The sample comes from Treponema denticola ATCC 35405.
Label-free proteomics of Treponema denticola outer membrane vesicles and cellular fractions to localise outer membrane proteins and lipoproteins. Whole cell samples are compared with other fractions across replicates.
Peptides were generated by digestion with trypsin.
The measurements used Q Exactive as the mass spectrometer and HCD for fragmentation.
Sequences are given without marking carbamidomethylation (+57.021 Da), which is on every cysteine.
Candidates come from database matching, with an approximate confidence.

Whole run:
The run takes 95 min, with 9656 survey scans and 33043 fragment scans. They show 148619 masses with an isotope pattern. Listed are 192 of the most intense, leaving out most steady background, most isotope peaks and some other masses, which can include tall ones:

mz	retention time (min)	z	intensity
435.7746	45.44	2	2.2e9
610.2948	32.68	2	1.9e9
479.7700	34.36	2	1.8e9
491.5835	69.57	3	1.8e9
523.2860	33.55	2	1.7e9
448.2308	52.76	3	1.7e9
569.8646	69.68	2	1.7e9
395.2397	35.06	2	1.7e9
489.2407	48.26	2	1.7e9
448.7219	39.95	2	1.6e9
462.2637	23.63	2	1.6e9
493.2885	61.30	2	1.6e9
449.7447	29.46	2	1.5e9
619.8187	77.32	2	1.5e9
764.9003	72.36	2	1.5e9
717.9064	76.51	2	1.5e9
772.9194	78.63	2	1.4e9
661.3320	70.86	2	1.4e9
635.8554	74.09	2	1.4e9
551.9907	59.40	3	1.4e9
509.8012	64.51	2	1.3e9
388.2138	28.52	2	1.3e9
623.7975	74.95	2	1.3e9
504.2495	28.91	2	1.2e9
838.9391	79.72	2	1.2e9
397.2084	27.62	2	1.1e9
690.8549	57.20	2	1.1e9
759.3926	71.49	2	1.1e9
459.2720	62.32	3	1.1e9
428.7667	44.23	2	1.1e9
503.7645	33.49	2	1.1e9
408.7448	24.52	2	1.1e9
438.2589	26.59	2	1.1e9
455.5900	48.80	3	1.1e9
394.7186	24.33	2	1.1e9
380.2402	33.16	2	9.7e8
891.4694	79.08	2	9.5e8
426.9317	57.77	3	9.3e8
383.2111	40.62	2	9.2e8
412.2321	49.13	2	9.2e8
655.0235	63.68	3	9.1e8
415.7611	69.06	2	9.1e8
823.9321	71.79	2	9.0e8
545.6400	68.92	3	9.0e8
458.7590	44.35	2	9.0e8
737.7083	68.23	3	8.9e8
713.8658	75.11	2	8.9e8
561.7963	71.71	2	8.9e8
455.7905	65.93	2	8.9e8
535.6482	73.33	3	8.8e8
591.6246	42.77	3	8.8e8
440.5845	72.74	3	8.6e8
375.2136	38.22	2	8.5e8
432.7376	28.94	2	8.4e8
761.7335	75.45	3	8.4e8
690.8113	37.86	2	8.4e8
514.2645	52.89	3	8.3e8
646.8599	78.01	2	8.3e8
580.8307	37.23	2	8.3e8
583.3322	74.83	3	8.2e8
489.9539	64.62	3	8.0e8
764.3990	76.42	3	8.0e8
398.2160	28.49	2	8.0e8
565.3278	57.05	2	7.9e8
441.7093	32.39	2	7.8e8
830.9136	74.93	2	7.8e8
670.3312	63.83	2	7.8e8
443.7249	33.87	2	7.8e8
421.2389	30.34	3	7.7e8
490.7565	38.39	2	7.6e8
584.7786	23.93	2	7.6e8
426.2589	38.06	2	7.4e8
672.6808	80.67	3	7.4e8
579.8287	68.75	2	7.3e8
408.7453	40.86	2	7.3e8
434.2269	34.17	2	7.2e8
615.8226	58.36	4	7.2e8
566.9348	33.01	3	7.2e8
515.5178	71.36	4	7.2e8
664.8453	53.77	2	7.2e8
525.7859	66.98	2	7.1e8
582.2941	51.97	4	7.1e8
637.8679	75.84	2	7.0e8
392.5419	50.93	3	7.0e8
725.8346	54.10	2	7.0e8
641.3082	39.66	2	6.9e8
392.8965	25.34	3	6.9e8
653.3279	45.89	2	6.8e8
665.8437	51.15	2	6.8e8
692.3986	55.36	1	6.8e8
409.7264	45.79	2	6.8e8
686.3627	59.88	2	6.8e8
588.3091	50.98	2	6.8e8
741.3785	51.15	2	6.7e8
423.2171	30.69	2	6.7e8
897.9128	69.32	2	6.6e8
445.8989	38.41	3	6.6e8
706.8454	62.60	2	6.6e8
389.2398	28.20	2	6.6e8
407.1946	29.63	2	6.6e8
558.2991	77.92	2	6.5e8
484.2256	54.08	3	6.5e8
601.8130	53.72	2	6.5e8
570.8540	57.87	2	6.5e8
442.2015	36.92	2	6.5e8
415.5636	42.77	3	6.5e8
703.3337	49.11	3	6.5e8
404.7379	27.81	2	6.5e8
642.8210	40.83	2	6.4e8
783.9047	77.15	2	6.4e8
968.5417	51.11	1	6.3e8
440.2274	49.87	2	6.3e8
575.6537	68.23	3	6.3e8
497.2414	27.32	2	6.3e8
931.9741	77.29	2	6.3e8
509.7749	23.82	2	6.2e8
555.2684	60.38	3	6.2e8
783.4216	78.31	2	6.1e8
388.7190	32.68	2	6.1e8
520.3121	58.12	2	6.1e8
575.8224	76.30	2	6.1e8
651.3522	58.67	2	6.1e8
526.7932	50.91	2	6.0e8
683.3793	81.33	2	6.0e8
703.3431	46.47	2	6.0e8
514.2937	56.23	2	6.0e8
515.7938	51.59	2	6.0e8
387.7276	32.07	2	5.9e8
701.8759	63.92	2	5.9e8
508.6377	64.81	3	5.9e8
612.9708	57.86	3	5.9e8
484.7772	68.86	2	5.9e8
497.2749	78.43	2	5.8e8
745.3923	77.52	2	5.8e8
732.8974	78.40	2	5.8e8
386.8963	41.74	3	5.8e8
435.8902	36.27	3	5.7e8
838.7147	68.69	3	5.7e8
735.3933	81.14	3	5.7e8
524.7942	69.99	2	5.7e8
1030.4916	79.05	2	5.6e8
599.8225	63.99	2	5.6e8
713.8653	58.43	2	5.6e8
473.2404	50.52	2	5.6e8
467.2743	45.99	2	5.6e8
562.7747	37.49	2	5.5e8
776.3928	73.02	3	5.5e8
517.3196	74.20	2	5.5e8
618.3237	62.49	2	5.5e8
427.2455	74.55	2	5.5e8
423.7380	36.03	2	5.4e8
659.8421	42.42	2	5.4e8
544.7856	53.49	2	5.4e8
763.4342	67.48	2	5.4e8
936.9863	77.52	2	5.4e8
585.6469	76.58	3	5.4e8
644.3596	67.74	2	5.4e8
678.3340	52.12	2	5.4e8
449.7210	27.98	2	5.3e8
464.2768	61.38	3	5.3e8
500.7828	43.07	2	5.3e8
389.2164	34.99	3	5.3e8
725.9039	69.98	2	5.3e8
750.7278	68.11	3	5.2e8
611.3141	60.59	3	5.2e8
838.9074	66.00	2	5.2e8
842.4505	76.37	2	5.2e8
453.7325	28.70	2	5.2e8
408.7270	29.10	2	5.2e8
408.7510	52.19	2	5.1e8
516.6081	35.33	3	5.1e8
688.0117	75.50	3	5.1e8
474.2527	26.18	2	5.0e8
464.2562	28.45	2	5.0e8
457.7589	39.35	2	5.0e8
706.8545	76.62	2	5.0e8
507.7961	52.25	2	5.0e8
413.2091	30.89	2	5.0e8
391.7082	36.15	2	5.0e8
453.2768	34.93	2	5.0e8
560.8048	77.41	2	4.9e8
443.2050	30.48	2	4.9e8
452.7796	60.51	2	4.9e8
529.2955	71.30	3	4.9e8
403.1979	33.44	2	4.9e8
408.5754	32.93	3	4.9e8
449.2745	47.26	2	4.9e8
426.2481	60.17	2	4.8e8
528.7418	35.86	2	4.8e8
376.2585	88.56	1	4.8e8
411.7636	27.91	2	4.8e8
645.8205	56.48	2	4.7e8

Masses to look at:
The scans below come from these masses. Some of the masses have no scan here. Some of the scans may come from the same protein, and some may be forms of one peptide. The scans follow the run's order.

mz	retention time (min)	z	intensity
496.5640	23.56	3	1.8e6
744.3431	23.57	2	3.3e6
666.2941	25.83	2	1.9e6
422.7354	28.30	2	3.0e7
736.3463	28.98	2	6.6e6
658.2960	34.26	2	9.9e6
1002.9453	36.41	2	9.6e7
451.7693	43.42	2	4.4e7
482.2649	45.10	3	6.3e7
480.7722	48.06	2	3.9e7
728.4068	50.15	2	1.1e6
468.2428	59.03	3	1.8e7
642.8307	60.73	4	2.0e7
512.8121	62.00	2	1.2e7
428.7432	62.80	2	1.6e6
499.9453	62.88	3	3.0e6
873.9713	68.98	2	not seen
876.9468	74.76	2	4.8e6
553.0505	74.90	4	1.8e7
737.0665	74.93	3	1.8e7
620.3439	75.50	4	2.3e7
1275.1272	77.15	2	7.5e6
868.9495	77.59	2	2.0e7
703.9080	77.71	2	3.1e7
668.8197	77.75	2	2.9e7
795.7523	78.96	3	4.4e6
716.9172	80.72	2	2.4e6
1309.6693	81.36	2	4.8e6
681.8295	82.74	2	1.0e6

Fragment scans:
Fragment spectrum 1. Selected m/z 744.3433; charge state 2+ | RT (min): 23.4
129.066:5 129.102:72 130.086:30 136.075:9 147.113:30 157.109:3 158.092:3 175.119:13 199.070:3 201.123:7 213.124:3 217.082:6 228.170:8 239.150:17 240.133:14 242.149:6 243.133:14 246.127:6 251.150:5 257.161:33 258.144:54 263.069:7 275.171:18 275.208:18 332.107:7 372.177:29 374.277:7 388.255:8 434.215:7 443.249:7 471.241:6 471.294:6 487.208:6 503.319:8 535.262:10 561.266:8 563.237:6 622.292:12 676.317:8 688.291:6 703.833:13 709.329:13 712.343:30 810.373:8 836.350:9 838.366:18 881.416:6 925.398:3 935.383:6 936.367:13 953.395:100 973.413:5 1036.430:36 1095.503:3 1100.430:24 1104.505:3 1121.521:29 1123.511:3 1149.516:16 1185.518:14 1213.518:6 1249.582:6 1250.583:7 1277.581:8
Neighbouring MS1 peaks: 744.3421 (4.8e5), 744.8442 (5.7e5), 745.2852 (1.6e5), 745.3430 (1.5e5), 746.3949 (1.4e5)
Leading candidate: RYNTSSEDM(ox)IQK - 99%
Explained peaks: {"y1-H2O": 129.10, "y1-NH3": 130.09, "imm(Y)": 136.08, "y1": 147.11, "y2-H2O": 257.16, "y2-NH3": 258.14, "y2": 275.17, "internal SED": 332.11, "y3": 388.26, "b3": 434.22, "y4-CH4SO": 471.29, "b4": 535.26, "b5": 622.29, "b6": 709.33, "precursor-CH4SO++": 712.34, "a7": 810.37, "b7": 838.37, "a8": 925.40, "b8-H2O": 935.38, "b8-NH3": 936.37, "b8": 953.40, "b9-CH4SO": 1036.43, "b9": 1100.43, "b10-CH4SO": 1149.52, "a10": 1185.52, "b10": 1213.52, "b11-CH4SO": 1277.58}

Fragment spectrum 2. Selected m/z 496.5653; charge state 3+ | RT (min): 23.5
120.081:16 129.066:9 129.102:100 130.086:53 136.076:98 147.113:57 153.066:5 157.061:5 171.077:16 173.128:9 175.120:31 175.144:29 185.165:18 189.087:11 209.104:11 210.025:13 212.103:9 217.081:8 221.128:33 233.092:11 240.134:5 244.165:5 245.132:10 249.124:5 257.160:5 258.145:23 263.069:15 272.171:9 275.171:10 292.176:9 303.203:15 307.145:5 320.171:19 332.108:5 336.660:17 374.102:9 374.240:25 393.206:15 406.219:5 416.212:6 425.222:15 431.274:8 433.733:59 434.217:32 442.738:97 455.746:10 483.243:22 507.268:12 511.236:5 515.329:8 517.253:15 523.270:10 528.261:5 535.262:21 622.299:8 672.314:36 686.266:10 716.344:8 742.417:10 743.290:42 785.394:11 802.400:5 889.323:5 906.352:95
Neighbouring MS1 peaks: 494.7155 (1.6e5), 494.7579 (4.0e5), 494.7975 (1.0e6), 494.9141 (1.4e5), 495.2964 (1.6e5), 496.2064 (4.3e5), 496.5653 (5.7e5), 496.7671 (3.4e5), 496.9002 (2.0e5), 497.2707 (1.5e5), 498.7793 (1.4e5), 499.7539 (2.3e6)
Same neutral mass as scan 1, in a different charge state and at about the same time. The peaks in common include scan 1's b3, b4, b5, y1 and y2.
Leading candidate: RYNTSSEDM(ox)IQK - 99%
Explained peaks: {"y1-H2O": 129.10, "y1-NH3": 130.09, "imm(Y)": 136.08, "y1": 147.11, "y2-H2O": 257.16, "y2-NH3": 258.15, "y2": 275.17, "a2": 292.18, "b2": 320.17, "internal SED": 332.11, "a3": 406.22, "b3": 434.22, "a4": 507.27, "b4-H2O": 517.25, "b4": 535.26, "b5": 622.30, "y7-CH4SO": 802.40}

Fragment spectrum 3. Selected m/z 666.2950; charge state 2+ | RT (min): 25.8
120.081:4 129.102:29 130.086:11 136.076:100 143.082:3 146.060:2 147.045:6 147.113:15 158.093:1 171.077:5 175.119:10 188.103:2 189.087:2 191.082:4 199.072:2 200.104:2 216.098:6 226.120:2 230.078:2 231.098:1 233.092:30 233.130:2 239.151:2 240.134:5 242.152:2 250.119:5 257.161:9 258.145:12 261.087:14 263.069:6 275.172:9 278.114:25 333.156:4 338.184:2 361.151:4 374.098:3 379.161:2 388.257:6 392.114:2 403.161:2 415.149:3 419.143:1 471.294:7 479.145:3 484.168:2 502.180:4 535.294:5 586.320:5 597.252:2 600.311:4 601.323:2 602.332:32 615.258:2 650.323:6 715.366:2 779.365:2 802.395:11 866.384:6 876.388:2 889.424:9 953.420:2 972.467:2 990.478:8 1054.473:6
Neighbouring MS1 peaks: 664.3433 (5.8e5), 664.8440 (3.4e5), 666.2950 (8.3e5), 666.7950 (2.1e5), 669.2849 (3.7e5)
Relative to scan 1, the neutral mass is about 156.10 Da lighter. The peaks in common include scan 1's y1, y2 and y3. Moved by the same mass: scan 1's b3 to 278.11 (b2 here), b4 to 379.16 (b3 here).
Leading candidate: YNTSSEDM(ox)IQK - 99%
Explained peaks: {"y1-H2O": 129.10, "y1-NH3": 130.09, "imm(Y)": 136.08, "y1": 147.11, "internal TS-H2O": 171.08, "internal NT-CO": 188.10, "internal TS": 189.09, "internal NT": 216.10, "internal IQ": 242.15, "a2": 250.12, "y2-H2O": 257.16, "y2-NH3": 258.15, "b2-NH3": 261.09, "internal DM(ox)": 263.07, "y2": 275.17, "b2": 278.11, "b3-H2O": 361.15, "b3": 379.16, "y3": 388.26, "internal EDM(ox)": 392.11, "internal SSED": 419.14, "y4-CH4SO": 471.29, "internal SEDM(ox)": 479.15, "y4": 535.29, "y5-CH4SO": 586.32, "y5": 650.32, "y6-CH4SO": 715.37, "y6": 779.37, "y7-CH4SO": 802.40, "y7": 866.38, "y8-CH4SO": 889.42, "y8": 953.42, "y9-CH4SO": 990.48, "y9": 1054.47}

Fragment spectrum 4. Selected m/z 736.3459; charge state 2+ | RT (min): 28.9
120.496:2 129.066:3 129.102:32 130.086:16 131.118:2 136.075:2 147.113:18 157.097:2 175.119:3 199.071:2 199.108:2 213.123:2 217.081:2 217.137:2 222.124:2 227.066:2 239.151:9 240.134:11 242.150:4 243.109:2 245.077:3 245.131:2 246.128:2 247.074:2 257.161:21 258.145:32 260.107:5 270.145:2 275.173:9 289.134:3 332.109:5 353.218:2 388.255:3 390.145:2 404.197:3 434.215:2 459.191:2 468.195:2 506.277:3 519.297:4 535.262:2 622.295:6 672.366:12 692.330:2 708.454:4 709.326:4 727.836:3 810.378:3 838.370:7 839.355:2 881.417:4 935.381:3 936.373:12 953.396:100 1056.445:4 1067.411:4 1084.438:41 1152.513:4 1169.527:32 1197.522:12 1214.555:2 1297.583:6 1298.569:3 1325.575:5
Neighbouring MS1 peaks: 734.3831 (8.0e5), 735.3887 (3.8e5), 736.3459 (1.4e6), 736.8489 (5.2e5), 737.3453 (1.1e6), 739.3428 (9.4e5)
Relative to scan 1, the neutral mass is about 15.99 Da lighter. The peaks in common include that scan's b4, b5, b6, b7, b8, y1, y2 and y3. Shifted by that mass: that scan's b9 to 1084.44, b10 to 1197.52.
Leading candidate: RYNTSSEDMIQK - 99%
Explained peaks: {"y1-H2O": 129.10, "y1-NH3": 130.09, "imm(Y)": 136.08, "y1": 147.11, "internal SE-H2O": 199.07, "internal SE": 217.08, "internal MI-CO": 217.14, "internal ED-H2O": 227.07, "internal IQ": 242.15, "internal ED": 245.08, "internal MI": 245.13, "internal DM": 247.07, "y2-H2O": 257.16, "y2-NH3": 258.15, "y2": 275.17, "internal SED": 332.11, "y3": 388.26, "b3": 434.22, "b8-H2O++": 468.20, "y4": 519.30, "b4": 535.26, "b5": 622.30, "b6": 709.33, "precursor-NH3++": 727.84, "a7": 810.38, "b7": 838.37, "b8-H2O": 935.38, "b8-NH3": 936.37, "b8": 953.40, "a9": 1056.45, "b9-NH3": 1067.41, "b9": 1084.44, "y10": 1152.51, "a10": 1169.53, "b10": 1197.52, "y11-H2O": 1297.58, "y11-NH3": 1298.57, "b11": 1325.58}

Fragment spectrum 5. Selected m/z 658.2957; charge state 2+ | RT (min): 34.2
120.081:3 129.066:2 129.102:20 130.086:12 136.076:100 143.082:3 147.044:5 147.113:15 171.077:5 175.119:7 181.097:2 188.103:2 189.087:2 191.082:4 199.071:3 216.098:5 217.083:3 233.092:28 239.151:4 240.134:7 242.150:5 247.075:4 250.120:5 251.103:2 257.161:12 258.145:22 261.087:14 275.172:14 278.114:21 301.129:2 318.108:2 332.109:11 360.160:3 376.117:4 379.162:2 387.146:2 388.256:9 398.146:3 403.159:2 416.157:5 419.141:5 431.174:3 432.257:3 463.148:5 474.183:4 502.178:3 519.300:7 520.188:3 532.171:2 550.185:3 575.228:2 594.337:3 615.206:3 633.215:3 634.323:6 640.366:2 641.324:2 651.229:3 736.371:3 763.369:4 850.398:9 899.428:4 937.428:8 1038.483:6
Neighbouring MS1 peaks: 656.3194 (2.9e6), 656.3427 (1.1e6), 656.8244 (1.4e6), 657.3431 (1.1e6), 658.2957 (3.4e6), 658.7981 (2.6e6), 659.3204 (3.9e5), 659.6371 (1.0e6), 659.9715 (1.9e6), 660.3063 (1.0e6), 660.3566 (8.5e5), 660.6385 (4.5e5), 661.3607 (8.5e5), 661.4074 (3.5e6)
Compared with scan 3, the neutral mass is about 16.00 Da lighter. Recurring here: that scan's b2, b3, y1, y2 and y3. Shifted by that mass: that scan's y4 to 519.30, y5 to 634.32, y6 to 763.37, y7 to 850.40, y8 to 937.43.
Leading candidate: YNTSSEDMIQK - 99%
Explained peaks: {"y1-H2O": 129.10, "y1-NH3": 130.09, "imm(Y)": 136.08, "y1": 147.11, "internal TS-H2O": 171.08, "internal NT-CO": 188.10, "internal TS": 189.09, "internal SE-H2O": 199.07, "internal NT": 216.10, "internal SE": 217.08, "internal IQ": 242.15, "internal DM": 247.08, "a2": 250.12, "y2-H2O": 257.16, "y2-NH3": 258.15, "b2-NH3": 261.09, "y2": 275.17, "b2": 278.11, "internal SED": 332.11, "internal DMI": 360.16, "internal EDM": 376.12, "b3": 379.16, "y3": 388.26, "internal SSED": 419.14, "internal SEDM": 463.15, "y4": 519.30, "y5": 634.32, "y6": 763.37, "y7": 850.40, "y8": 937.43, "y9": 1038.48}

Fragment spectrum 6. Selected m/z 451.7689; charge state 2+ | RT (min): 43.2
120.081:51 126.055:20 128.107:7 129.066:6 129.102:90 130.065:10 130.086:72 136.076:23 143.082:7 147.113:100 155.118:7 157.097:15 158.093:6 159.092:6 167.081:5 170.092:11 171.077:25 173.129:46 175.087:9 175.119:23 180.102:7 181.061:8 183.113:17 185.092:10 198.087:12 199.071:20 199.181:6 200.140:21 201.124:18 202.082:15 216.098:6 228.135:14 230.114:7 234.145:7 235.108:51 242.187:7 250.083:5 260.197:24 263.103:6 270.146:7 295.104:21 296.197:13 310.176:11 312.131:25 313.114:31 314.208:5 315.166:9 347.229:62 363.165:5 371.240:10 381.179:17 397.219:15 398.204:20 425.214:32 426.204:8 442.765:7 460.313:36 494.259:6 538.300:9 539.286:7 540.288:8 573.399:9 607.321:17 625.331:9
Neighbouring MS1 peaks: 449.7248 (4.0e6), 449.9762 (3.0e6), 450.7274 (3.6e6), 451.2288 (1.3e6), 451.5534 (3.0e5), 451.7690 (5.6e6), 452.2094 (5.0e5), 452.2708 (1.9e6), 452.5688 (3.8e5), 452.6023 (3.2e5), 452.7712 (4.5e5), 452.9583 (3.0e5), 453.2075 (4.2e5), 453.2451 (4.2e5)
Leading candidate: QSNIISIK - 99%
Explained peaks: {"y1-H2O": 129.10, "y1-NH3": 130.09, "y1": 147.11, "b2-H2O": 198.09, "b2-NH3": 199.07, "b2": 216.10, "y2-H2O": 242.19, "y2": 260.20, "internal IIS-H2O": 296.20, "b3-H2O": 312.13, "b3-NH3": 313.11, "internal IIS": 314.21, "internal SNI": 315.17, "y3": 347.23, "b4-H2O": 425.21, "precursor-H2O++": 442.77, "y4": 460.31, "b5-H2O": 538.30, "b5-NH3": 539.29, "y5": 573.40, "b6-H2O": 625.33}

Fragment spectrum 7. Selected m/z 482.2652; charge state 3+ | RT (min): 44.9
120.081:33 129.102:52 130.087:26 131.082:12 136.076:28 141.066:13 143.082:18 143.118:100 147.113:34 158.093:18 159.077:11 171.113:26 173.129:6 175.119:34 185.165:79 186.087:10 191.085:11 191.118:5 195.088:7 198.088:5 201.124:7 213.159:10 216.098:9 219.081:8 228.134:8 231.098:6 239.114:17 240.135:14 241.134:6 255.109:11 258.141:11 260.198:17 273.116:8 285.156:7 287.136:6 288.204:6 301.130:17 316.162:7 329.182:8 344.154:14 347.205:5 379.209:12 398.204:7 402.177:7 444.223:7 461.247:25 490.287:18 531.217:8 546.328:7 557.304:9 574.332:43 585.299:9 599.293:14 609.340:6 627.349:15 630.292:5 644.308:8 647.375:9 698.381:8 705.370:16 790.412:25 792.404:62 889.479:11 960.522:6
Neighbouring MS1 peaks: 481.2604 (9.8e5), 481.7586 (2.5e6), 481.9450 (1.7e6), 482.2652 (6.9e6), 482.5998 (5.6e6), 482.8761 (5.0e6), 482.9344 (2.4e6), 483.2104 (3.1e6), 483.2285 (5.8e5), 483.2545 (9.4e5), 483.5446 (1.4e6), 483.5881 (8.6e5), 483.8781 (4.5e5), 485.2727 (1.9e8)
Leading candidate: VIGTNAVYHTELK - 99%
Explained peaks: {"y1-H2O": 129.10, "y1-NH3": 130.09, "imm(Y)": 136.08, "y1": 147.11, "a2": 185.17, "b2": 213.16, "y2": 260.20, "internal NAV": 285.16, "internal TNA": 287.14, "internal GTNA": 344.15, "internal YHT": 402.18, "y4": 490.29, "internal YHTE": 531.22, "y5-H2O": 609.34, "y5": 627.35, "y6": 790.41, "y7": 889.48, "y8": 960.52}

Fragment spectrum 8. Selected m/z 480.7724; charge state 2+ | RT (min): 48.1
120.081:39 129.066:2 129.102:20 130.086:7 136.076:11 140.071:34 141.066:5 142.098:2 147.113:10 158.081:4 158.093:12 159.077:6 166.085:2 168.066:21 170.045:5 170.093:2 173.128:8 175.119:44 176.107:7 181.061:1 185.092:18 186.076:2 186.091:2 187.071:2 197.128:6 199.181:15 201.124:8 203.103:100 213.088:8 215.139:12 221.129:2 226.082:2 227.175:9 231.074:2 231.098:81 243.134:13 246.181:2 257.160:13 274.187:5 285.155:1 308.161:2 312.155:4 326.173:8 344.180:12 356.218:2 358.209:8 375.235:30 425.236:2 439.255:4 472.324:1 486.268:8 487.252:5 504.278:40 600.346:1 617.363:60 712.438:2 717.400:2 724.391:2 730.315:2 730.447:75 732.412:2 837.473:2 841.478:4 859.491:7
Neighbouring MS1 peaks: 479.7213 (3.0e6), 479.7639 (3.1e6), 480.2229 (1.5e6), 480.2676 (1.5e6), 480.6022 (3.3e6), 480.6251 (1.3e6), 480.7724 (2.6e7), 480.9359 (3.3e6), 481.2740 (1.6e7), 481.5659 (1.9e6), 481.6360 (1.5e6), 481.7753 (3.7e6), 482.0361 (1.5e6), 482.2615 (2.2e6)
Leading candidate: TELLETVR - 99%
Explained peaks: {"y1-NH3": 158.09, "internal TV-CO": 173.13, "y1": 175.12, "internal LL-CO": 199.18, "internal TV": 201.12, "a2": 203.10, "b2-H2O": 213.09, "internal EL-CO": 215.14, "internal LL": 227.18, "b2": 231.10, "internal EL": 243.13, "y2-NH3": 257.16, "y2": 274.19, "b3-H2O": 326.17, "b3": 344.18, "internal ELL": 356.22, "y3-NH3": 358.21, "y3": 375.24, "b4-H2O": 439.26, "y4-H2O": 486.27, "y4-NH3": 487.25, "y4": 504.28, "y5": 617.36, "y6-H2O": 712.44, "y6": 730.45, "y7-H2O": 841.48, "y7": 859.49}

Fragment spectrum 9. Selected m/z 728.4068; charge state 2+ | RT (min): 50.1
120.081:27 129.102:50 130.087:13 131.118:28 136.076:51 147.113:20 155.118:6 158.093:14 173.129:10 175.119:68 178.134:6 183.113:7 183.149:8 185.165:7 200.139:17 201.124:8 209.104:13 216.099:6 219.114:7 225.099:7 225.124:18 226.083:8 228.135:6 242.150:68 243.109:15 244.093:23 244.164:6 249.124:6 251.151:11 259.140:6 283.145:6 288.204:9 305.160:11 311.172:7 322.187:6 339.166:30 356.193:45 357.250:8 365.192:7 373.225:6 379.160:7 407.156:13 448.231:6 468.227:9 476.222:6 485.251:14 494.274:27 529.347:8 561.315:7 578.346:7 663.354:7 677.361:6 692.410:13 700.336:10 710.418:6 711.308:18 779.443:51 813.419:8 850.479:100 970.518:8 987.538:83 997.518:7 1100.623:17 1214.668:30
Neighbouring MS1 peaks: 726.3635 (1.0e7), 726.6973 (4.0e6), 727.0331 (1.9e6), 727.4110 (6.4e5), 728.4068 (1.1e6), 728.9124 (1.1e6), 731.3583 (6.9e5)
Leading candidate: LQNLHASYQIIR - 99%
Explained peaks: {"imm(Y)": 136.08, "y1-NH3": 158.09, "y1": 175.12, "internal NL-CO": 200.14, "internal HA": 209.10, "b2-NH3": 225.12, "internal NL": 228.14, "b2": 242.15, "internal QN": 243.11, "internal LH": 251.15, "y2": 288.20, "internal LHA": 322.19, "b3-NH3": 339.17, "b3": 356.19, "internal NLH": 365.19, "internal SYQ": 379.16, "y8++": 494.27, "y4": 529.35, "y11-NH3++": 663.35, "y5": 692.41, "y6": 779.44, "y7": 850.48, "y8-NH3": 970.52, "y8": 987.54, "y9": 1100.62, "y10": 1214.67}

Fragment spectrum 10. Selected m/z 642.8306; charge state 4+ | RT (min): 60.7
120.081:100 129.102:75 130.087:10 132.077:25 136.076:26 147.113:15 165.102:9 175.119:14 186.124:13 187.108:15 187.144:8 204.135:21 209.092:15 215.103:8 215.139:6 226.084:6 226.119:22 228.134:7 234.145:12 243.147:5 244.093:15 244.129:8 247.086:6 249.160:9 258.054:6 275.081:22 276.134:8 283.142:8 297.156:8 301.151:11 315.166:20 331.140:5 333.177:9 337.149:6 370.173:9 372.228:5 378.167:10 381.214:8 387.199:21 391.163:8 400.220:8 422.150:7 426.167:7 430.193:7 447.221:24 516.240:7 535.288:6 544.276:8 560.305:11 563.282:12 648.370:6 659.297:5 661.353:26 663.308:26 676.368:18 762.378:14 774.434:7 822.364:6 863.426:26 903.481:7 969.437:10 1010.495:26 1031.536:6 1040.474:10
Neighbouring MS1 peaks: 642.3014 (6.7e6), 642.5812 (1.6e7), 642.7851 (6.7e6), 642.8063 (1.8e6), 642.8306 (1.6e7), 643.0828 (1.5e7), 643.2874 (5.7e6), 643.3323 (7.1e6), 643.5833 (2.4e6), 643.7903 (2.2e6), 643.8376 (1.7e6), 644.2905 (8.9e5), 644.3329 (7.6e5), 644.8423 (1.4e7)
Leading candidate: GKDVYIFQDVENKQEITINEGK picked at isotope +1 - 95%
Explained peaks: {"imm(F)": 120.08, "y1-H2O": 129.10, "y1-NH3": 130.09, "imm(Y)": 136.08, "y1": 147.11, "b2": 186.12, "y2-NH3": 187.11, "internal IT-CO": 187.14, "y2": 204.14, "internal DV": 215.10, "internal IT": 215.14, "internal IN": 228.13, "internal NK": 243.15, "internal QD": 244.09, "internal KD": 244.13, "internal FQ": 276.13, "b3-H2O": 283.14, "b3": 301.15, "y3-H2O": 315.17, "y3": 333.18, "internal DVY": 378.17, "internal FQD": 391.16, "b4": 400.22, "y4-NH3": 430.19, "y4": 447.22, "a5": 535.29, "y5": 560.31, "b5": 563.28, "a6": 648.37, "y6": 661.35, "b6": 676.37, "y7": 774.43, "y8": 903.48, "y9": 1031.54}

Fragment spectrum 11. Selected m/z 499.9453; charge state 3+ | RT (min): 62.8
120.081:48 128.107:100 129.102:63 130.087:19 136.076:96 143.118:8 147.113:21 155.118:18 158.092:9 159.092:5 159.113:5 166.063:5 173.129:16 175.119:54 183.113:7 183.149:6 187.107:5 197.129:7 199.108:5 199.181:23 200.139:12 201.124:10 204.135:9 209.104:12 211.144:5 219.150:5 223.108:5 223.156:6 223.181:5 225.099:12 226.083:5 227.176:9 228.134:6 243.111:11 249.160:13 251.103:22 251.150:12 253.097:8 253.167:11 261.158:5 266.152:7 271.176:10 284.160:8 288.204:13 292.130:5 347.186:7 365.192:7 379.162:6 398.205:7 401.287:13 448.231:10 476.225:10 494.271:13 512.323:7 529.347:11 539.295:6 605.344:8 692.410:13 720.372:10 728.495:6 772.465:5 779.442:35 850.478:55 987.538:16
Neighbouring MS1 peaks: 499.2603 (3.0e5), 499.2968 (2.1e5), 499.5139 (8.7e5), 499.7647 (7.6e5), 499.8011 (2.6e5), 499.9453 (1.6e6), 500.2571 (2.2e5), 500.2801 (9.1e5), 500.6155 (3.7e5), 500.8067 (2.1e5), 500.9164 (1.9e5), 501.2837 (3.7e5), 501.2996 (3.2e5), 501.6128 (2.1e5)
Relative to scan 9, this peptide measures about 42.02 Da heavier. Recurring here: that scan's y1, y2, y4, y5, y6, y7, y8 and y8++. Moved by the same mass: that scan's b2 to 284.16, b3 to 398.21.
Leading candidate: (ac)-LQNLHASYQIIR - 90%
Explained peaks: {"a1": 128.11, "imm(Y)": 136.08, "y1-NH3": 158.09, "y1": 175.12, "internal II-CO": 199.18, "internal NL-CO": 200.14, "internal HA": 209.10, "internal SY-CO": 223.11, "internal LH-CO": 223.16, "internal II": 227.18, "internal NL": 228.13, "internal QN": 243.11, "internal SY": 251.10, "internal LH": 251.15, "b2-H2O": 266.15, "y2-NH3": 271.18, "b2": 284.16, "y2": 288.20, "internal YQ": 292.13, "internal NLH": 365.19, "internal SYQ": 379.16, "b3": 398.21, "y3": 401.29, "y8++": 494.27, "y4-NH3": 512.32, "y4": 529.35, "y5": 692.41, "y6": 779.44, "y7": 850.48, "y8": 987.54}

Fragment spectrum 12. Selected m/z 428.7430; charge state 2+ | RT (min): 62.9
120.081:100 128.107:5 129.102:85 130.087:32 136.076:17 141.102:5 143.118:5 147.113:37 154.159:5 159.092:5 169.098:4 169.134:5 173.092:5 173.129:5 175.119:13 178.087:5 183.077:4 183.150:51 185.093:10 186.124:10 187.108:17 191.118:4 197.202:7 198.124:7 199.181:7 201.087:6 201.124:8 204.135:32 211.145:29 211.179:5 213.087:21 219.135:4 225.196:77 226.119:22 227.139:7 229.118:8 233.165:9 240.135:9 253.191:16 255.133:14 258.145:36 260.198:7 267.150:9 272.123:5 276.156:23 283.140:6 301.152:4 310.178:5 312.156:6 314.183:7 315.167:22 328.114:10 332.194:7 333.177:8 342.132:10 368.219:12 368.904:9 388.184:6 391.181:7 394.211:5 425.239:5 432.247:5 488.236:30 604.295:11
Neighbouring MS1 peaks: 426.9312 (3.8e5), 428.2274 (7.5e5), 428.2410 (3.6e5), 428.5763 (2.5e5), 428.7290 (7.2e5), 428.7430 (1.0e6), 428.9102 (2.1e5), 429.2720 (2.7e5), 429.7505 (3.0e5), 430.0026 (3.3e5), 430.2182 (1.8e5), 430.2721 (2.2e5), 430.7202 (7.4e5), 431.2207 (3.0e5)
Leading candidate: (+26)-LLGDVEGK - 90%
Explained peaks: {"y1-H2O": 129.10, "y1-NH3": 130.09, "y1": 147.11, "y2-H2O": 186.12, "y2-NH3": 187.11, "y2": 204.14, "a2": 225.20, "b2": 253.19, "internal GDV": 272.12, "y3-H2O": 315.17, "y3": 333.18, "b4": 425.24, "y4": 432.25, "y6": 604.30}

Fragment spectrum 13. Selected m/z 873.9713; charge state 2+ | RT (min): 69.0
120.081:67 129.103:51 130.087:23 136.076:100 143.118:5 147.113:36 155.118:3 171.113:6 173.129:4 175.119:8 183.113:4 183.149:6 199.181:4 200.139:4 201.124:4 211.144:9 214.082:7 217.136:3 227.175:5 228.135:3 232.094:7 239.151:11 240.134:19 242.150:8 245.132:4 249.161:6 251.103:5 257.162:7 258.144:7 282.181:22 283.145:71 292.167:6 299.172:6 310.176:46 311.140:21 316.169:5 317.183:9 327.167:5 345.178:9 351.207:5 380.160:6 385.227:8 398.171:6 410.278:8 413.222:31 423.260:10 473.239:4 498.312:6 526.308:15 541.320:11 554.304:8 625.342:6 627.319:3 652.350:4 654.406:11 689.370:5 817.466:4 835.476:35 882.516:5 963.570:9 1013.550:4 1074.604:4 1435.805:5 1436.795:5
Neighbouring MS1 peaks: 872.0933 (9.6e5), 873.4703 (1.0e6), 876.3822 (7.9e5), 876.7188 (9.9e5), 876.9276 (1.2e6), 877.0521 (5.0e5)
Leading candidate: FYSSGLQKPLAMIYK picked at isotope +1 - 99%
Explained peaks: {"imm(F)": 120.08, "y1-H2O": 129.10, "y1-NH3": 130.09, "imm(Y)": 136.08, "internal GL-CO": 143.12, "y1": 147.11, "internal GL": 171.11, "internal PL-CO": 183.15, "internal PL": 211.14, "internal SSG-H2O": 214.08, "internal MI-CO": 217.14, "internal SSG": 232.09, "internal SGL-H2O": 240.13, "internal LQ": 242.15, "internal MI": 245.13, "internal YS": 251.10, "internal QK": 257.16, "internal SGL": 258.14, "internal PLA": 282.18, "a2": 283.15, "y2-H2O": 292.17, "internal GLQ": 299.17, "y2": 310.18, "b2": 311.14, "internal LAM": 316.17, "internal SSGL": 345.18, "b3-H2O": 380.16, "b3": 398.17, "internal KPLA": 410.28, "internal PLAM": 413.22, "y3": 423.26, "internal PLAMI": 526.31, "y4": 554.30, "y5": 625.34, "internal PLAMIY": 689.37, "y7": 835.48, "y8": 963.57, "y9-NH3": 1074.60, "y13": 1435.81}

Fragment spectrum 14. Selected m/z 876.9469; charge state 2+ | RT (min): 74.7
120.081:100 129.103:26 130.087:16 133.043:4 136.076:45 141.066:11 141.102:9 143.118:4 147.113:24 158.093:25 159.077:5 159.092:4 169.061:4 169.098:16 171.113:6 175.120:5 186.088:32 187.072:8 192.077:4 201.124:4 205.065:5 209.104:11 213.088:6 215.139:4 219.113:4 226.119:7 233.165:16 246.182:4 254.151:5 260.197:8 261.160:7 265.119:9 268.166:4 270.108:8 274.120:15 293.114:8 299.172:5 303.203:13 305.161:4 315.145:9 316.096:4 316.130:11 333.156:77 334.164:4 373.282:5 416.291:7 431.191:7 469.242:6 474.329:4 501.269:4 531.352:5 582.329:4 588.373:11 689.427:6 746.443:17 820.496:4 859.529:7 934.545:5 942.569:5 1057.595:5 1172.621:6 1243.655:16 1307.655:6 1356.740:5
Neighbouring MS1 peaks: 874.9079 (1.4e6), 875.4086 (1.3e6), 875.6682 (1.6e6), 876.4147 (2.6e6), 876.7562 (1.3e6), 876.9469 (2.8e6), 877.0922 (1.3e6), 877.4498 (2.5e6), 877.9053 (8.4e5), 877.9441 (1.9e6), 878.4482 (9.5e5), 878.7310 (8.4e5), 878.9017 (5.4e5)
Leading candidate: NAFIADDM(ox)LGTGGTLLK - 99%
Explained peaks: {"imm(F)": 120.08, "y1-H2O": 129.10, "y1-NH3": 130.09, "internal GT-H2O": 141.07, "internal LG-CO": 143.12, "y1": 147.11, "a2": 158.09, "internal GT": 159.08, "b2-NH3": 169.06, "internal LG": 171.11, "b2": 186.09, "internal AD": 187.07, "internal TL": 215.14, "internal AF": 219.11, "internal FI-CO": 233.17, "y2": 260.20, "internal FI": 261.16, "a3": 305.16, "b3-H2O": 315.15, "b3-NH3": 316.13, "b3": 333.16, "y3": 373.28, "y4": 474.33, "y5": 531.35, "y6": 588.37, "y7": 689.43, "y8": 746.44, "y9": 859.53, "y10-CH4SO": 942.57, "y11-CH4SO": 1057.60, "y12-CH4SO": 1172.62, "y13-CH4SO": 1243.66, "y13": 1307.66, "y14-CH4SO": 1356.74}

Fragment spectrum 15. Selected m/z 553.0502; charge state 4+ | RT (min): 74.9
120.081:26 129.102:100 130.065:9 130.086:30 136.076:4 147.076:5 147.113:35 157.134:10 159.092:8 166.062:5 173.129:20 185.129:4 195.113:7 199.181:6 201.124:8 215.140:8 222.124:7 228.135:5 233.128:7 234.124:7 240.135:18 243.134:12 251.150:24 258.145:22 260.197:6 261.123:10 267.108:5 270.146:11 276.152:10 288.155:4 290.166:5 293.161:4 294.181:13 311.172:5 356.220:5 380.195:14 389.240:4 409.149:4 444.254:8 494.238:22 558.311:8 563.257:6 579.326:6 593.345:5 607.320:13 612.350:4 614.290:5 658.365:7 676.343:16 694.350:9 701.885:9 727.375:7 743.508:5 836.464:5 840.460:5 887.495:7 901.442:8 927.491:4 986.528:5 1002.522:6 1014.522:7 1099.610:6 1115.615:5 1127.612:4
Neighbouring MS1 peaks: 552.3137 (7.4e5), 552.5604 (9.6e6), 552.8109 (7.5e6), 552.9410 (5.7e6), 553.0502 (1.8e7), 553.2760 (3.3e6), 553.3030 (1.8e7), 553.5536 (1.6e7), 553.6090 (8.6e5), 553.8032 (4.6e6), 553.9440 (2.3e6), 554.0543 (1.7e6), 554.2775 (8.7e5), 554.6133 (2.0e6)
Leading candidate: LHENLSLSSLLDNRDIIEK - 99%
Explained peaks: {"y1-H2O": 129.10, "y1-NH3": 130.09, "y1": 147.11, "b2": 251.15, "y2-H2O": 258.15, "internal SLS-H2O": 270.15, "y2": 276.15, "internal SLS": 288.16, "internal IIE": 356.22, "b3": 380.20, "y3": 389.24, "y7++": 444.25, "b4": 494.24, "y9++": 558.31, "a5": 579.33, "b5": 607.32, "y11++": 658.37, "b6-H2O": 676.34, "b6": 694.35, "y12++": 701.89, "y7": 887.50, "y8": 1002.52, "y9": 1115.62}

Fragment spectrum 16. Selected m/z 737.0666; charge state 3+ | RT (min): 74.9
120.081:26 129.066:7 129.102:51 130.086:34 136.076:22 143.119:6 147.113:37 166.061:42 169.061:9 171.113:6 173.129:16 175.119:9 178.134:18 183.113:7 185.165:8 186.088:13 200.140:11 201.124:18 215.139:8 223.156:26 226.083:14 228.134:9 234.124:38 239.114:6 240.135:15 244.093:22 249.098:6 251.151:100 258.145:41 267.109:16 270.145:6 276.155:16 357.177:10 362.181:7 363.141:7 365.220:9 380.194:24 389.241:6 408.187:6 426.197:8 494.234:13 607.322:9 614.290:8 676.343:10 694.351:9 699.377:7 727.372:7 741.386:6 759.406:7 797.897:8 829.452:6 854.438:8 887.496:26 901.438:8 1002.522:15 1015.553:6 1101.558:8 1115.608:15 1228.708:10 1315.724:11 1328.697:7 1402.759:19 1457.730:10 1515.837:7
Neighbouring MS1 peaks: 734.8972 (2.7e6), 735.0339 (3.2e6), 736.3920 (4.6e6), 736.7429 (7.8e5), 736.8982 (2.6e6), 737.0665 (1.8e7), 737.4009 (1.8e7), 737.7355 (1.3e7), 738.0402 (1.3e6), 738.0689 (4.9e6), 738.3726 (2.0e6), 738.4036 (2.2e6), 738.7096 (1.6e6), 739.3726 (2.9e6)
The same neutral mass as scan 15, in a different charge state and at about the same time. The peaks in common include scan 15's b5, b6, y1, y2, y3, y7, y8 and y9.
Leading candidate: LHENLSLSSLLDNRDIIEK - 99%
Explained peaks: {"y1-H2O": 129.10, "y1-NH3": 130.09, "y1": 147.11, "internal LS-CO": 173.13, "internal LS-H2O": 183.11, "internal NL-CO": 200.14, "internal LS": 201.12, "a2": 223.16, "internal EN-H2O": 226.08, "internal NL": 228.13, "internal HE-CO": 239.11, "internal EN": 244.09, "internal HE-H2O": 249.10, "b2": 251.15, "y2-H2O": 258.15, "internal HE": 267.11, "y2": 276.16, "internal ENL": 357.18, "b3-H2O": 362.18, "b3": 380.19, "y3": 389.24, "b4": 494.23, "b5": 607.32, "b6-H2O": 676.34, "b6": 694.35, "y18+++": 699.38, "b15++": 854.44, "y7": 887.50, "y8": 1002.52, "y9": 1115.61, "y11": 1315.72, "y12": 1402.76, "y13": 1515.84}

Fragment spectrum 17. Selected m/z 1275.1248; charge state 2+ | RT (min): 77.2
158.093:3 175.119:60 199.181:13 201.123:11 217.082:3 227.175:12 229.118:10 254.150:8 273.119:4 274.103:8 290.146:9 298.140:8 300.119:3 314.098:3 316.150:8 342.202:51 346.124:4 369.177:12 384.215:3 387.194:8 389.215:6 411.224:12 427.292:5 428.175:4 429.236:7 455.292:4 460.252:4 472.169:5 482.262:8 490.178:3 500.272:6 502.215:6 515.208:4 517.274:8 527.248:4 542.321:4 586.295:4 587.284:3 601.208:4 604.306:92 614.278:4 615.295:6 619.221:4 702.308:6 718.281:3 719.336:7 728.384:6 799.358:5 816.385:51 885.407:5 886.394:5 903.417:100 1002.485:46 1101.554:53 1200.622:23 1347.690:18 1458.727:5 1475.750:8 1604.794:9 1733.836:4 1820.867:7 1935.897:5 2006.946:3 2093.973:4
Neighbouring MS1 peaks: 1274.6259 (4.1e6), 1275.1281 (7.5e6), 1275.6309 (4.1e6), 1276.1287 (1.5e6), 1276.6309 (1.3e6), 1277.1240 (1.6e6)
Leading candidate: ILDLSADSEEQFVVVSPDSGAVDR picked at isotope +1 - 99%
Explained peaks: {"y1-NH3": 158.09, "y1": 175.12, "a2": 199.18, "internal LS": 201.12, "internal SE": 217.08, "b2": 227.18, "internal LD": 229.12, "y2-NH3": 273.12, "internal SAD": 274.10, "y2": 290.15, "internal DLS-H2O": 298.14, "internal SPD": 300.12, "internal DLS": 316.15, "b3": 342.20, "internal SEE": 346.12, "y3": 389.22, "a4": 427.29, "internal PDSGA": 428.18, "internal LDLS": 429.24, "b4": 455.29, "y4": 460.25, "y5": 517.27, "internal PDSGAV": 527.25, "b5": 542.32, "y6-H2O": 586.30, "y6-NH3": 587.28, "y6": 604.31, "y7-NH3": 702.31, "y7": 719.34, "b7": 728.38, "y8-NH3": 799.36, "y8": 816.39, "y9-H2O": 885.41, "y9-NH3": 886.39, "y9": 903.42, "y10": 1002.49, "y11": 1101.55, "y12": 1200.62, "y13": 1347.69, "y14-NH3": 1458.73, "y14": 1475.75, "y15": 1604.79, "y16": 1733.84, "y17": 1820.87, "y18": 1935.90, "y19": 2006.95, "y20": 2093.97}

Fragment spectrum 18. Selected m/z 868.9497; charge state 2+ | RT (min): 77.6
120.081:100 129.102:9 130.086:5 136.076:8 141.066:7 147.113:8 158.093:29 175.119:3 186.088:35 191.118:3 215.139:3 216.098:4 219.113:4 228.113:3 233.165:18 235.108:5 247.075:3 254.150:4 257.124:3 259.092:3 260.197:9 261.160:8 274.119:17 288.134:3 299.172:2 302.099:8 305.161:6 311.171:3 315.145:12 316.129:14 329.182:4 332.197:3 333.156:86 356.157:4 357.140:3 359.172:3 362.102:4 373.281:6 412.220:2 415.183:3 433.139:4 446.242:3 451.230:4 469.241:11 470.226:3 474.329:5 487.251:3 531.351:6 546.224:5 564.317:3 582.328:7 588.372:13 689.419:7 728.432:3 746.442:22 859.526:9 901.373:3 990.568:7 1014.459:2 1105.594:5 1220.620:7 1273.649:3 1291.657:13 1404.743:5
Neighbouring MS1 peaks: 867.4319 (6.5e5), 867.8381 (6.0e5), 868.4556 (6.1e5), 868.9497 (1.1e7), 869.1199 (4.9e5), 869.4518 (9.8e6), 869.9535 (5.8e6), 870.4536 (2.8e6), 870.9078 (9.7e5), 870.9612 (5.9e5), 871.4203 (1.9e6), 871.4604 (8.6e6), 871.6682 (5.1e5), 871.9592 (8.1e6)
Compared with scan 14, the neutral mass is about 15.99 Da lighter. Shared peaks include that scan's y2, y3, y4, y5, y6, y7, y8 and y9. Shifted by that mass: scan 14's y13 to 1291.66.
Leading candidate: NAFIADDMLGTGGTLLK - 99%
Explained peaks: {"imm(F)": 120.08, "y1-H2O": 129.10, "y1-NH3": 130.09, "y1": 147.11, "a2": 158.09, "b2": 186.09, "internal AF-CO": 191.12, "internal TL": 215.14, "internal GTG": 216.10, "internal AF": 219.11, "internal FI-CO": 233.17, "internal DM": 247.08, "y2": 260.20, "internal FI": 261.16, "internal ADD": 302.10, "a3": 305.16, "b3-H2O": 315.15, "b3-NH3": 316.13, "internal LGTG": 329.18, "internal AFI": 332.20, "b3": 333.16, "internal DDM": 362.10, "y3": 373.28, "internal IADD": 415.18, "internal ADDM": 433.14, "b4": 446.24, "y4": 474.33, "y5": 531.35, "y6": 588.37, "y7": 689.42, "y8-H2O": 728.43, "y8": 746.44, "y9": 859.53, "y10": 990.57, "y11": 1105.59, "y12": 1220.62, "y13-H2O": 1273.65, "y13": 1291.66, "y14": 1404.74}

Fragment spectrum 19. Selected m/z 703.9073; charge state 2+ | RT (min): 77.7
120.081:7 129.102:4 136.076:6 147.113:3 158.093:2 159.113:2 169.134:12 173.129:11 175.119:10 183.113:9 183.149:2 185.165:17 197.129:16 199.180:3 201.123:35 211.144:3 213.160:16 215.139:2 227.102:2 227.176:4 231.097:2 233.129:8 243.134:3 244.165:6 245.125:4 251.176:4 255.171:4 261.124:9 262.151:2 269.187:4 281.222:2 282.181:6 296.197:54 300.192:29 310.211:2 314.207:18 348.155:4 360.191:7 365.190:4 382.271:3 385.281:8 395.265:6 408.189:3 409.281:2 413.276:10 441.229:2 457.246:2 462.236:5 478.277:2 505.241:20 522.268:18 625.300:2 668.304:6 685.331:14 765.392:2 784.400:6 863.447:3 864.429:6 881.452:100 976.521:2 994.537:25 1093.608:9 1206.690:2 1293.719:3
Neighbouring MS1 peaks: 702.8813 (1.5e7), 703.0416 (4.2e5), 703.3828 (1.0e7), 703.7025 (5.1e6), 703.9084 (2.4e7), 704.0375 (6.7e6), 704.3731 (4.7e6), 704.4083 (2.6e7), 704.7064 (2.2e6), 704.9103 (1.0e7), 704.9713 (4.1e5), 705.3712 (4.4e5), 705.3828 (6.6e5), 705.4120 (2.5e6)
Leading candidate: ISLVLPVYPYSR - 99%
Explained peaks: {"imm(Y)": 136.08, "y1-NH3": 158.09, "internal PV-CO": 169.13, "a2": 173.13, "y1": 175.12, "b2-H2O": 183.11, "internal LP-CO": 183.15, "internal LV-CO": 185.17, "internal PV": 197.13, "b2": 201.12, "internal LP": 211.14, "internal LV": 213.16, "internal YP-CO": 233.13, "y2-NH3": 245.13, "internal YP": 261.12, "y2": 262.15, "internal SLV-H2O": 282.18, "b3-H2O": 296.20, "internal SLV": 300.19, "internal VLP": 310.21, "b3": 314.21, "internal PYS": 348.16, "internal PVY": 360.19, "a4": 385.28, "b4-H2O": 395.27, "y3-NH3": 408.19, "internal VLPV": 409.28, "b4": 413.28, "y7++": 441.23, "internal PVYP": 457.25, "y4-NH3": 505.24, "y4": 522.27, "y5-NH3": 668.30, "y5": 685.33, "y6": 784.40, "y7-H2O": 863.45, "y7-NH3": 864.43, "y7": 881.45, "y8-H2O": 976.52, "y8": 994.54, "y9": 1093.61, "y10": 1206.69, "y11": 1293.72}

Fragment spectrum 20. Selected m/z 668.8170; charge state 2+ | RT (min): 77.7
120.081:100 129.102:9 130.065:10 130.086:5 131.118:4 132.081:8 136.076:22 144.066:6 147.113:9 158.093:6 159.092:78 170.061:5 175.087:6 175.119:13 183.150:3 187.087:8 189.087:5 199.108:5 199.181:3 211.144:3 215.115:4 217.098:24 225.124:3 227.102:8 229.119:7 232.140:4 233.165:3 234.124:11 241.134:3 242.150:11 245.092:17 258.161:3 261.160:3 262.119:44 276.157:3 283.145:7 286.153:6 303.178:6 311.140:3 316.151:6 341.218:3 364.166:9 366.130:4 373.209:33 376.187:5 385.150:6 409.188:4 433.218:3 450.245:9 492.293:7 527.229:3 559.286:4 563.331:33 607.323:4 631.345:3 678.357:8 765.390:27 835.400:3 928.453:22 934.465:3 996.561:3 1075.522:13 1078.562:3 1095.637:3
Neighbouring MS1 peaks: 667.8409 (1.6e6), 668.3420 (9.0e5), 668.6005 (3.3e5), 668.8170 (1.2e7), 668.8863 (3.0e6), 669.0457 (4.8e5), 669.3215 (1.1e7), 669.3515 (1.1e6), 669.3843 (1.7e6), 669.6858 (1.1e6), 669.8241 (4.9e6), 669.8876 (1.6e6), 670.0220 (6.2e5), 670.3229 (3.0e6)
Leading candidate: FNFYSDLFAGR - 90%
Explained peaks: {"imm(F)": 120.08, "imm(Y)": 136.08, "y1-NH3": 158.09, "y1": 175.12, "y2-NH3": 215.12, "internal DL": 229.12, "y2": 232.14, "internal LF-CO": 233.17, "a2": 234.12, "b2-NH3": 245.09, "internal LF": 261.16, "b2": 262.12, "internal FY-CO": 283.15, "y3-NH3": 286.15, "y3": 303.18, "internal FY": 311.14, "internal SDL": 316.15, "internal YSD": 366.13, "internal DLF": 376.19, "b3": 409.19, "y4-NH3": 433.22, "y4": 450.25, "y5": 563.33, "y6": 678.36, "y7": 765.39, "y8": 928.45, "y9": 1075.52}

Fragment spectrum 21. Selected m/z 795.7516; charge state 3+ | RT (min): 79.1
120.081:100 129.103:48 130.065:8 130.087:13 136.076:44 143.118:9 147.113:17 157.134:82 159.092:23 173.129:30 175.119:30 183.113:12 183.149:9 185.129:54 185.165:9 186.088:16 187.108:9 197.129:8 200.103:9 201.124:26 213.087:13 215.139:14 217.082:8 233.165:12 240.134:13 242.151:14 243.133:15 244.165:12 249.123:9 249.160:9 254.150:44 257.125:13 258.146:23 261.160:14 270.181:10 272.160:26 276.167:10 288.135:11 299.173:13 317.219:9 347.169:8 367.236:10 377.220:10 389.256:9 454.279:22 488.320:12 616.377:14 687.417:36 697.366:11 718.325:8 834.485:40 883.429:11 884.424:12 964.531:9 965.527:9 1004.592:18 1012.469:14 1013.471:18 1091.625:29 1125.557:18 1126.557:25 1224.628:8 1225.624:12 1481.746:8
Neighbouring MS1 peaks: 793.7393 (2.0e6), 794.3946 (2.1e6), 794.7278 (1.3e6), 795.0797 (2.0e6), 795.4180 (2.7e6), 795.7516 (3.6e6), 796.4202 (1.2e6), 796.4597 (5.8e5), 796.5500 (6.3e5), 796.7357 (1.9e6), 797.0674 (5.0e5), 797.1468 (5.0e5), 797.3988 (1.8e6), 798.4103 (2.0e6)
Leading candidate: QKEWYIETDVSGLFAQVITR picked at isotope +2 - 90%
Explained peaks: {"b2-H2O++": 120.08, "imm(Y)": 136.08, "imm(W)": 159.09, "y1": 175.12, "b2-NH3": 240.13, "internal SGL": 258.15, "y2": 276.17, "internal AQV": 299.17, "y3": 389.26, "y4": 488.32, "y5": 616.38, "y6": 687.42, "b5-NH3": 718.33, "y7": 834.49, "y9": 1004.59, "y10": 1091.63}

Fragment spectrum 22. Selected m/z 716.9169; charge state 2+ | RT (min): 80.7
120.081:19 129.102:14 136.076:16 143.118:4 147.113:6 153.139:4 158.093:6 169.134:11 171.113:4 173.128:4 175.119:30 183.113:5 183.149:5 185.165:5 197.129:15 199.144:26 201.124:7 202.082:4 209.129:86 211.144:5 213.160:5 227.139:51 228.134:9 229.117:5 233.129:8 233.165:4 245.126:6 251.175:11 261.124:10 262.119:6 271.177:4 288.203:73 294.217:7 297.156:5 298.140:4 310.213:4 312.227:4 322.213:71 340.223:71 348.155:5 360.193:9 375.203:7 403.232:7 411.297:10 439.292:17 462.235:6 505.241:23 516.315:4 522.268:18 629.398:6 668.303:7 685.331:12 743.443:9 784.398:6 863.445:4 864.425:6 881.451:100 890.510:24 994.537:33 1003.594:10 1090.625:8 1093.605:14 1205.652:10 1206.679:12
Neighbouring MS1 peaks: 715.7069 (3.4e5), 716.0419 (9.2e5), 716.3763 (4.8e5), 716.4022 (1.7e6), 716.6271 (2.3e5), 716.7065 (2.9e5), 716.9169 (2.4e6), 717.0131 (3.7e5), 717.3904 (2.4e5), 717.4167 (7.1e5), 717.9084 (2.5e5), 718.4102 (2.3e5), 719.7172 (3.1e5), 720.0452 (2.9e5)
Relative to scan 19, this peptide measures about 26.02 Da heavier. Shared peaks include that scan's y1, y4, y5, y6, y7, y8, y9 and y10. Shifted by that mass: that scan's b2 to 227.14, b3 to 340.22, b4 to 439.29.
Leading candidate: (+26)-ISLVLPVYPYSR - 90%
Explained peaks: {"imm(Y)": 136.08, "y1-NH3": 158.09, "internal PV-CO": 169.13, "internal SL-CO": 173.13, "y1": 175.12, "internal SL-H2O": 183.11, "internal LP-CO": 183.15, "internal LV-CO": 185.17, "internal PV": 197.13, "a2": 199.14, "internal SL": 201.12, "b2-H2O": 209.13, "internal LP": 211.14, "internal LV": 213.16, "b2": 227.14, "internal YP-CO": 233.13, "y2-NH3": 245.13, "internal YP": 261.12, "internal VLP": 310.21, "a3": 312.23, "b3-H2O": 322.21, "b3": 340.22, "internal PYS": 348.16, "internal PVY": 360.19, "a4": 411.30, "b4": 439.29, "y4-NH3": 505.24, "y4": 522.27, "y5-NH3": 668.30, "y5": 685.33, "y6": 784.40, "y7-H2O": 863.45, "y7-NH3": 864.43, "y7": 881.45, "y8": 994.54, "y9": 1093.61, "y10": 1206.68}

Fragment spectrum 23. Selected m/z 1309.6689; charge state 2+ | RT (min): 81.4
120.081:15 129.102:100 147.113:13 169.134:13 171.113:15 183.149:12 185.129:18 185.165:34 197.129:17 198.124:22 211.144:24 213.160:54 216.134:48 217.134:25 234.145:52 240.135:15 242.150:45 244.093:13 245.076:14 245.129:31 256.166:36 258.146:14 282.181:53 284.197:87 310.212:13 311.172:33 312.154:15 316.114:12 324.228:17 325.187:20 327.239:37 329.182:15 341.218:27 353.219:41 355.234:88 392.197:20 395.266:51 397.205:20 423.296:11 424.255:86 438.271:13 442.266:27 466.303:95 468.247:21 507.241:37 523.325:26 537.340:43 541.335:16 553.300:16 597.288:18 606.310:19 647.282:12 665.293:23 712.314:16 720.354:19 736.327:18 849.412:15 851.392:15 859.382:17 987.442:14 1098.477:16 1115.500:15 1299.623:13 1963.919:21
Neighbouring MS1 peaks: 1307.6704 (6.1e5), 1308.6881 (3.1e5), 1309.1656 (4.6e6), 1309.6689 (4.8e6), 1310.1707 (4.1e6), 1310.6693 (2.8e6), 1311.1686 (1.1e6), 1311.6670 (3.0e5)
Leading candidate: VIAAVSLPFFTGDAIQQFDEAYSK picked at isotope +1 - 95%; or VIAASVLPFFTGDAIQQFDEAYSK picked at isotope +1 - 5%
Explained peaks, assuming the first: {"imm(F)": 120.08, "y1-H2O": 129.10, "y1": 147.11, "a2": 185.17, "b2": 213.16, "y2-H2O": 216.13, "y2": 234.15, "internal AVS-H2O": 240.14, "internal AAV": 242.15, "internal GDA": 244.09, "internal IAA": 256.17, "internal AVS": 258.15, "b3": 284.20, "internal DEA": 316.11, "a4": 327.24, "internal AAVS": 329.18, "b4": 355.23, "internal PFF": 392.20, "y3": 397.21, "y4": 468.25, "b6-H2O": 523.33, "b6": 541.34, "y5": 597.29, "internal PFFTGD": 665.29, "y6": 712.31, "y15-H2O++": 851.39, "y7": 859.38, "y8": 987.44, "y9-NH3": 1098.48, "y9": 1115.50, "y11": 1299.62, "y17": 1963.92}

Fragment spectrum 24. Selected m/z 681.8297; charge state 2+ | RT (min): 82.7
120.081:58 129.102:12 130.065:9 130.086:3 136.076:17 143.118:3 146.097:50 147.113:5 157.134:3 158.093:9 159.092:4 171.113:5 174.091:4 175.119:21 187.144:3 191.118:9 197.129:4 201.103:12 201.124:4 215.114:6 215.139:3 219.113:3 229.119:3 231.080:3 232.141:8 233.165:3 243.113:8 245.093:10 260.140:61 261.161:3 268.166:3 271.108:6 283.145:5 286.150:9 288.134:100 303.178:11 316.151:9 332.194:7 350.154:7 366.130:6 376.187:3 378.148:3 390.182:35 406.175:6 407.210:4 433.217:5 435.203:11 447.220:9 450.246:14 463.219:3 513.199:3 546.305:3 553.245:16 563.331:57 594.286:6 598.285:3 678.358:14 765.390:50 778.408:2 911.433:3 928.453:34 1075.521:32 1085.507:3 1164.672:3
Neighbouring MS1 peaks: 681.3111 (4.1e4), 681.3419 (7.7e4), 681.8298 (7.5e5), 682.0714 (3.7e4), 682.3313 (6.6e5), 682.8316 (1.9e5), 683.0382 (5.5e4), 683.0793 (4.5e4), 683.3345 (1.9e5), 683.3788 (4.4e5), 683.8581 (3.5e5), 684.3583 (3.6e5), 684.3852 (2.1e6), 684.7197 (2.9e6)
Relative to scan 20, this peptide measures about 26.03 Da heavier. Shared peaks include that scan's y2, y3, y4, y5, y6, y7, y8 and y9. Moved by the same mass: scan 20's b3 to 435.20.
Leading candidate: (+26)-FNFYSDLFAGR - 90%
Explained peaks: {"imm(F)": 120.08, "imm(Y)": 136.08, "a1": 146.10, "y1-NH3": 158.09, "b1": 174.09, "y1": 175.12, "internal FA-CO": 191.12, "internal DL-CO": 201.12, "y2-NH3": 215.11, "internal FA": 219.11, "internal DL": 229.12, "y2": 232.14, "internal LF-CO": 233.17, "a2": 260.14, "internal LF": 261.16, "b2-NH3": 271.11, "y3-NH3": 286.15, "b2": 288.13, "y3": 303.18, "internal SDL": 316.15, "internal LFA": 332.19, "internal YSD": 366.13, "internal DLF": 376.19, "a3": 407.21, "y4-NH3": 433.22, "b3": 435.20, "y4": 450.25, "internal SDLF": 463.22, "internal FYSD": 513.20, "y5-NH3": 546.31, "y5": 563.33, "y6": 678.36, "y7": 765.39, "y8-NH3": 911.43, "y8": 928.45, "y9": 1075.52}

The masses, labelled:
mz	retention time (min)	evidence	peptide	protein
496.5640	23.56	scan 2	RYNTSSEDM(ox)IQK	prs
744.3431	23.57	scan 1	RYNTSSEDM(ox)IQK	prs
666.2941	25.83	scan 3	YNTSSEDM(ox)IQK	prs
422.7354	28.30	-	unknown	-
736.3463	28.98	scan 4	RYNTSSEDMIQK	prs
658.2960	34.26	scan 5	YNTSSEDMIQK	prs
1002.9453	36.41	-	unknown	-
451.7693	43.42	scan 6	QSNIISIK	prs
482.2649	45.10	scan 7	VIGTNAVYHTELK	prs
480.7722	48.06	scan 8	TELLETVR	prs
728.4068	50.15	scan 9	LQNLHASYQIIR	prs
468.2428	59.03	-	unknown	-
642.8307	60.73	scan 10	GKDVYIFQDVENKQEITINEGK picked at isotope +1	prs
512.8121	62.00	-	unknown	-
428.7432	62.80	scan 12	(+26)-LLGDVEGK	prs
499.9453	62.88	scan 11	(ac)-LQNLHASYQIIR	prs
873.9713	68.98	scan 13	FYSSGLQKPLAMIYK picked at isotope +1	prs
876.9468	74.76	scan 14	NAFIADDM(ox)LGTGGTLLK	prs
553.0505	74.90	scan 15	LHENLSLSSLLDNRDIIEK	prs
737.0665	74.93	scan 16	LHENLSLSSLLDNRDIIEK	prs
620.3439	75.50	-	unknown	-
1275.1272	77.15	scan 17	ILDLSADSEEQFVVVSPDSGAVDR picked at isotope +1	prs
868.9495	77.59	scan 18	NAFIADDMLGTGGTLLK	prs
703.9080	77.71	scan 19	ISLVLPVYPYSR	prs
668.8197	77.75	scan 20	FNFYSDLFAGR	prs
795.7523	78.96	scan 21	QKEWYIETDVSGLFAQVITR picked at isotope +2	prs
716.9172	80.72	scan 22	(+26)-ISLVLPVYPYSR	prs
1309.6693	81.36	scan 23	VIAAVSLPFFTGDAIQQFDEAYSK picked at isotope +1	prs
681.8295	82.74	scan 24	(+26)-FNFYSDLFAGR	prs

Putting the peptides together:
- Scans 1, 2, 3, 4, 5, 6, 7, 8, 9, 10, 11, 12, 13, 14, 15, 16, 17, 18, 19, 20, 21, 22, 23 and 24: 16 peptides of ribose-phosphate diphosphokinase (prs, Q73J53). These scans cover residues 46-68, 99-128, 157-168, 214-225, 230-253, 256-270, 283-315, 328-351 and 357-408 of its 418 residues.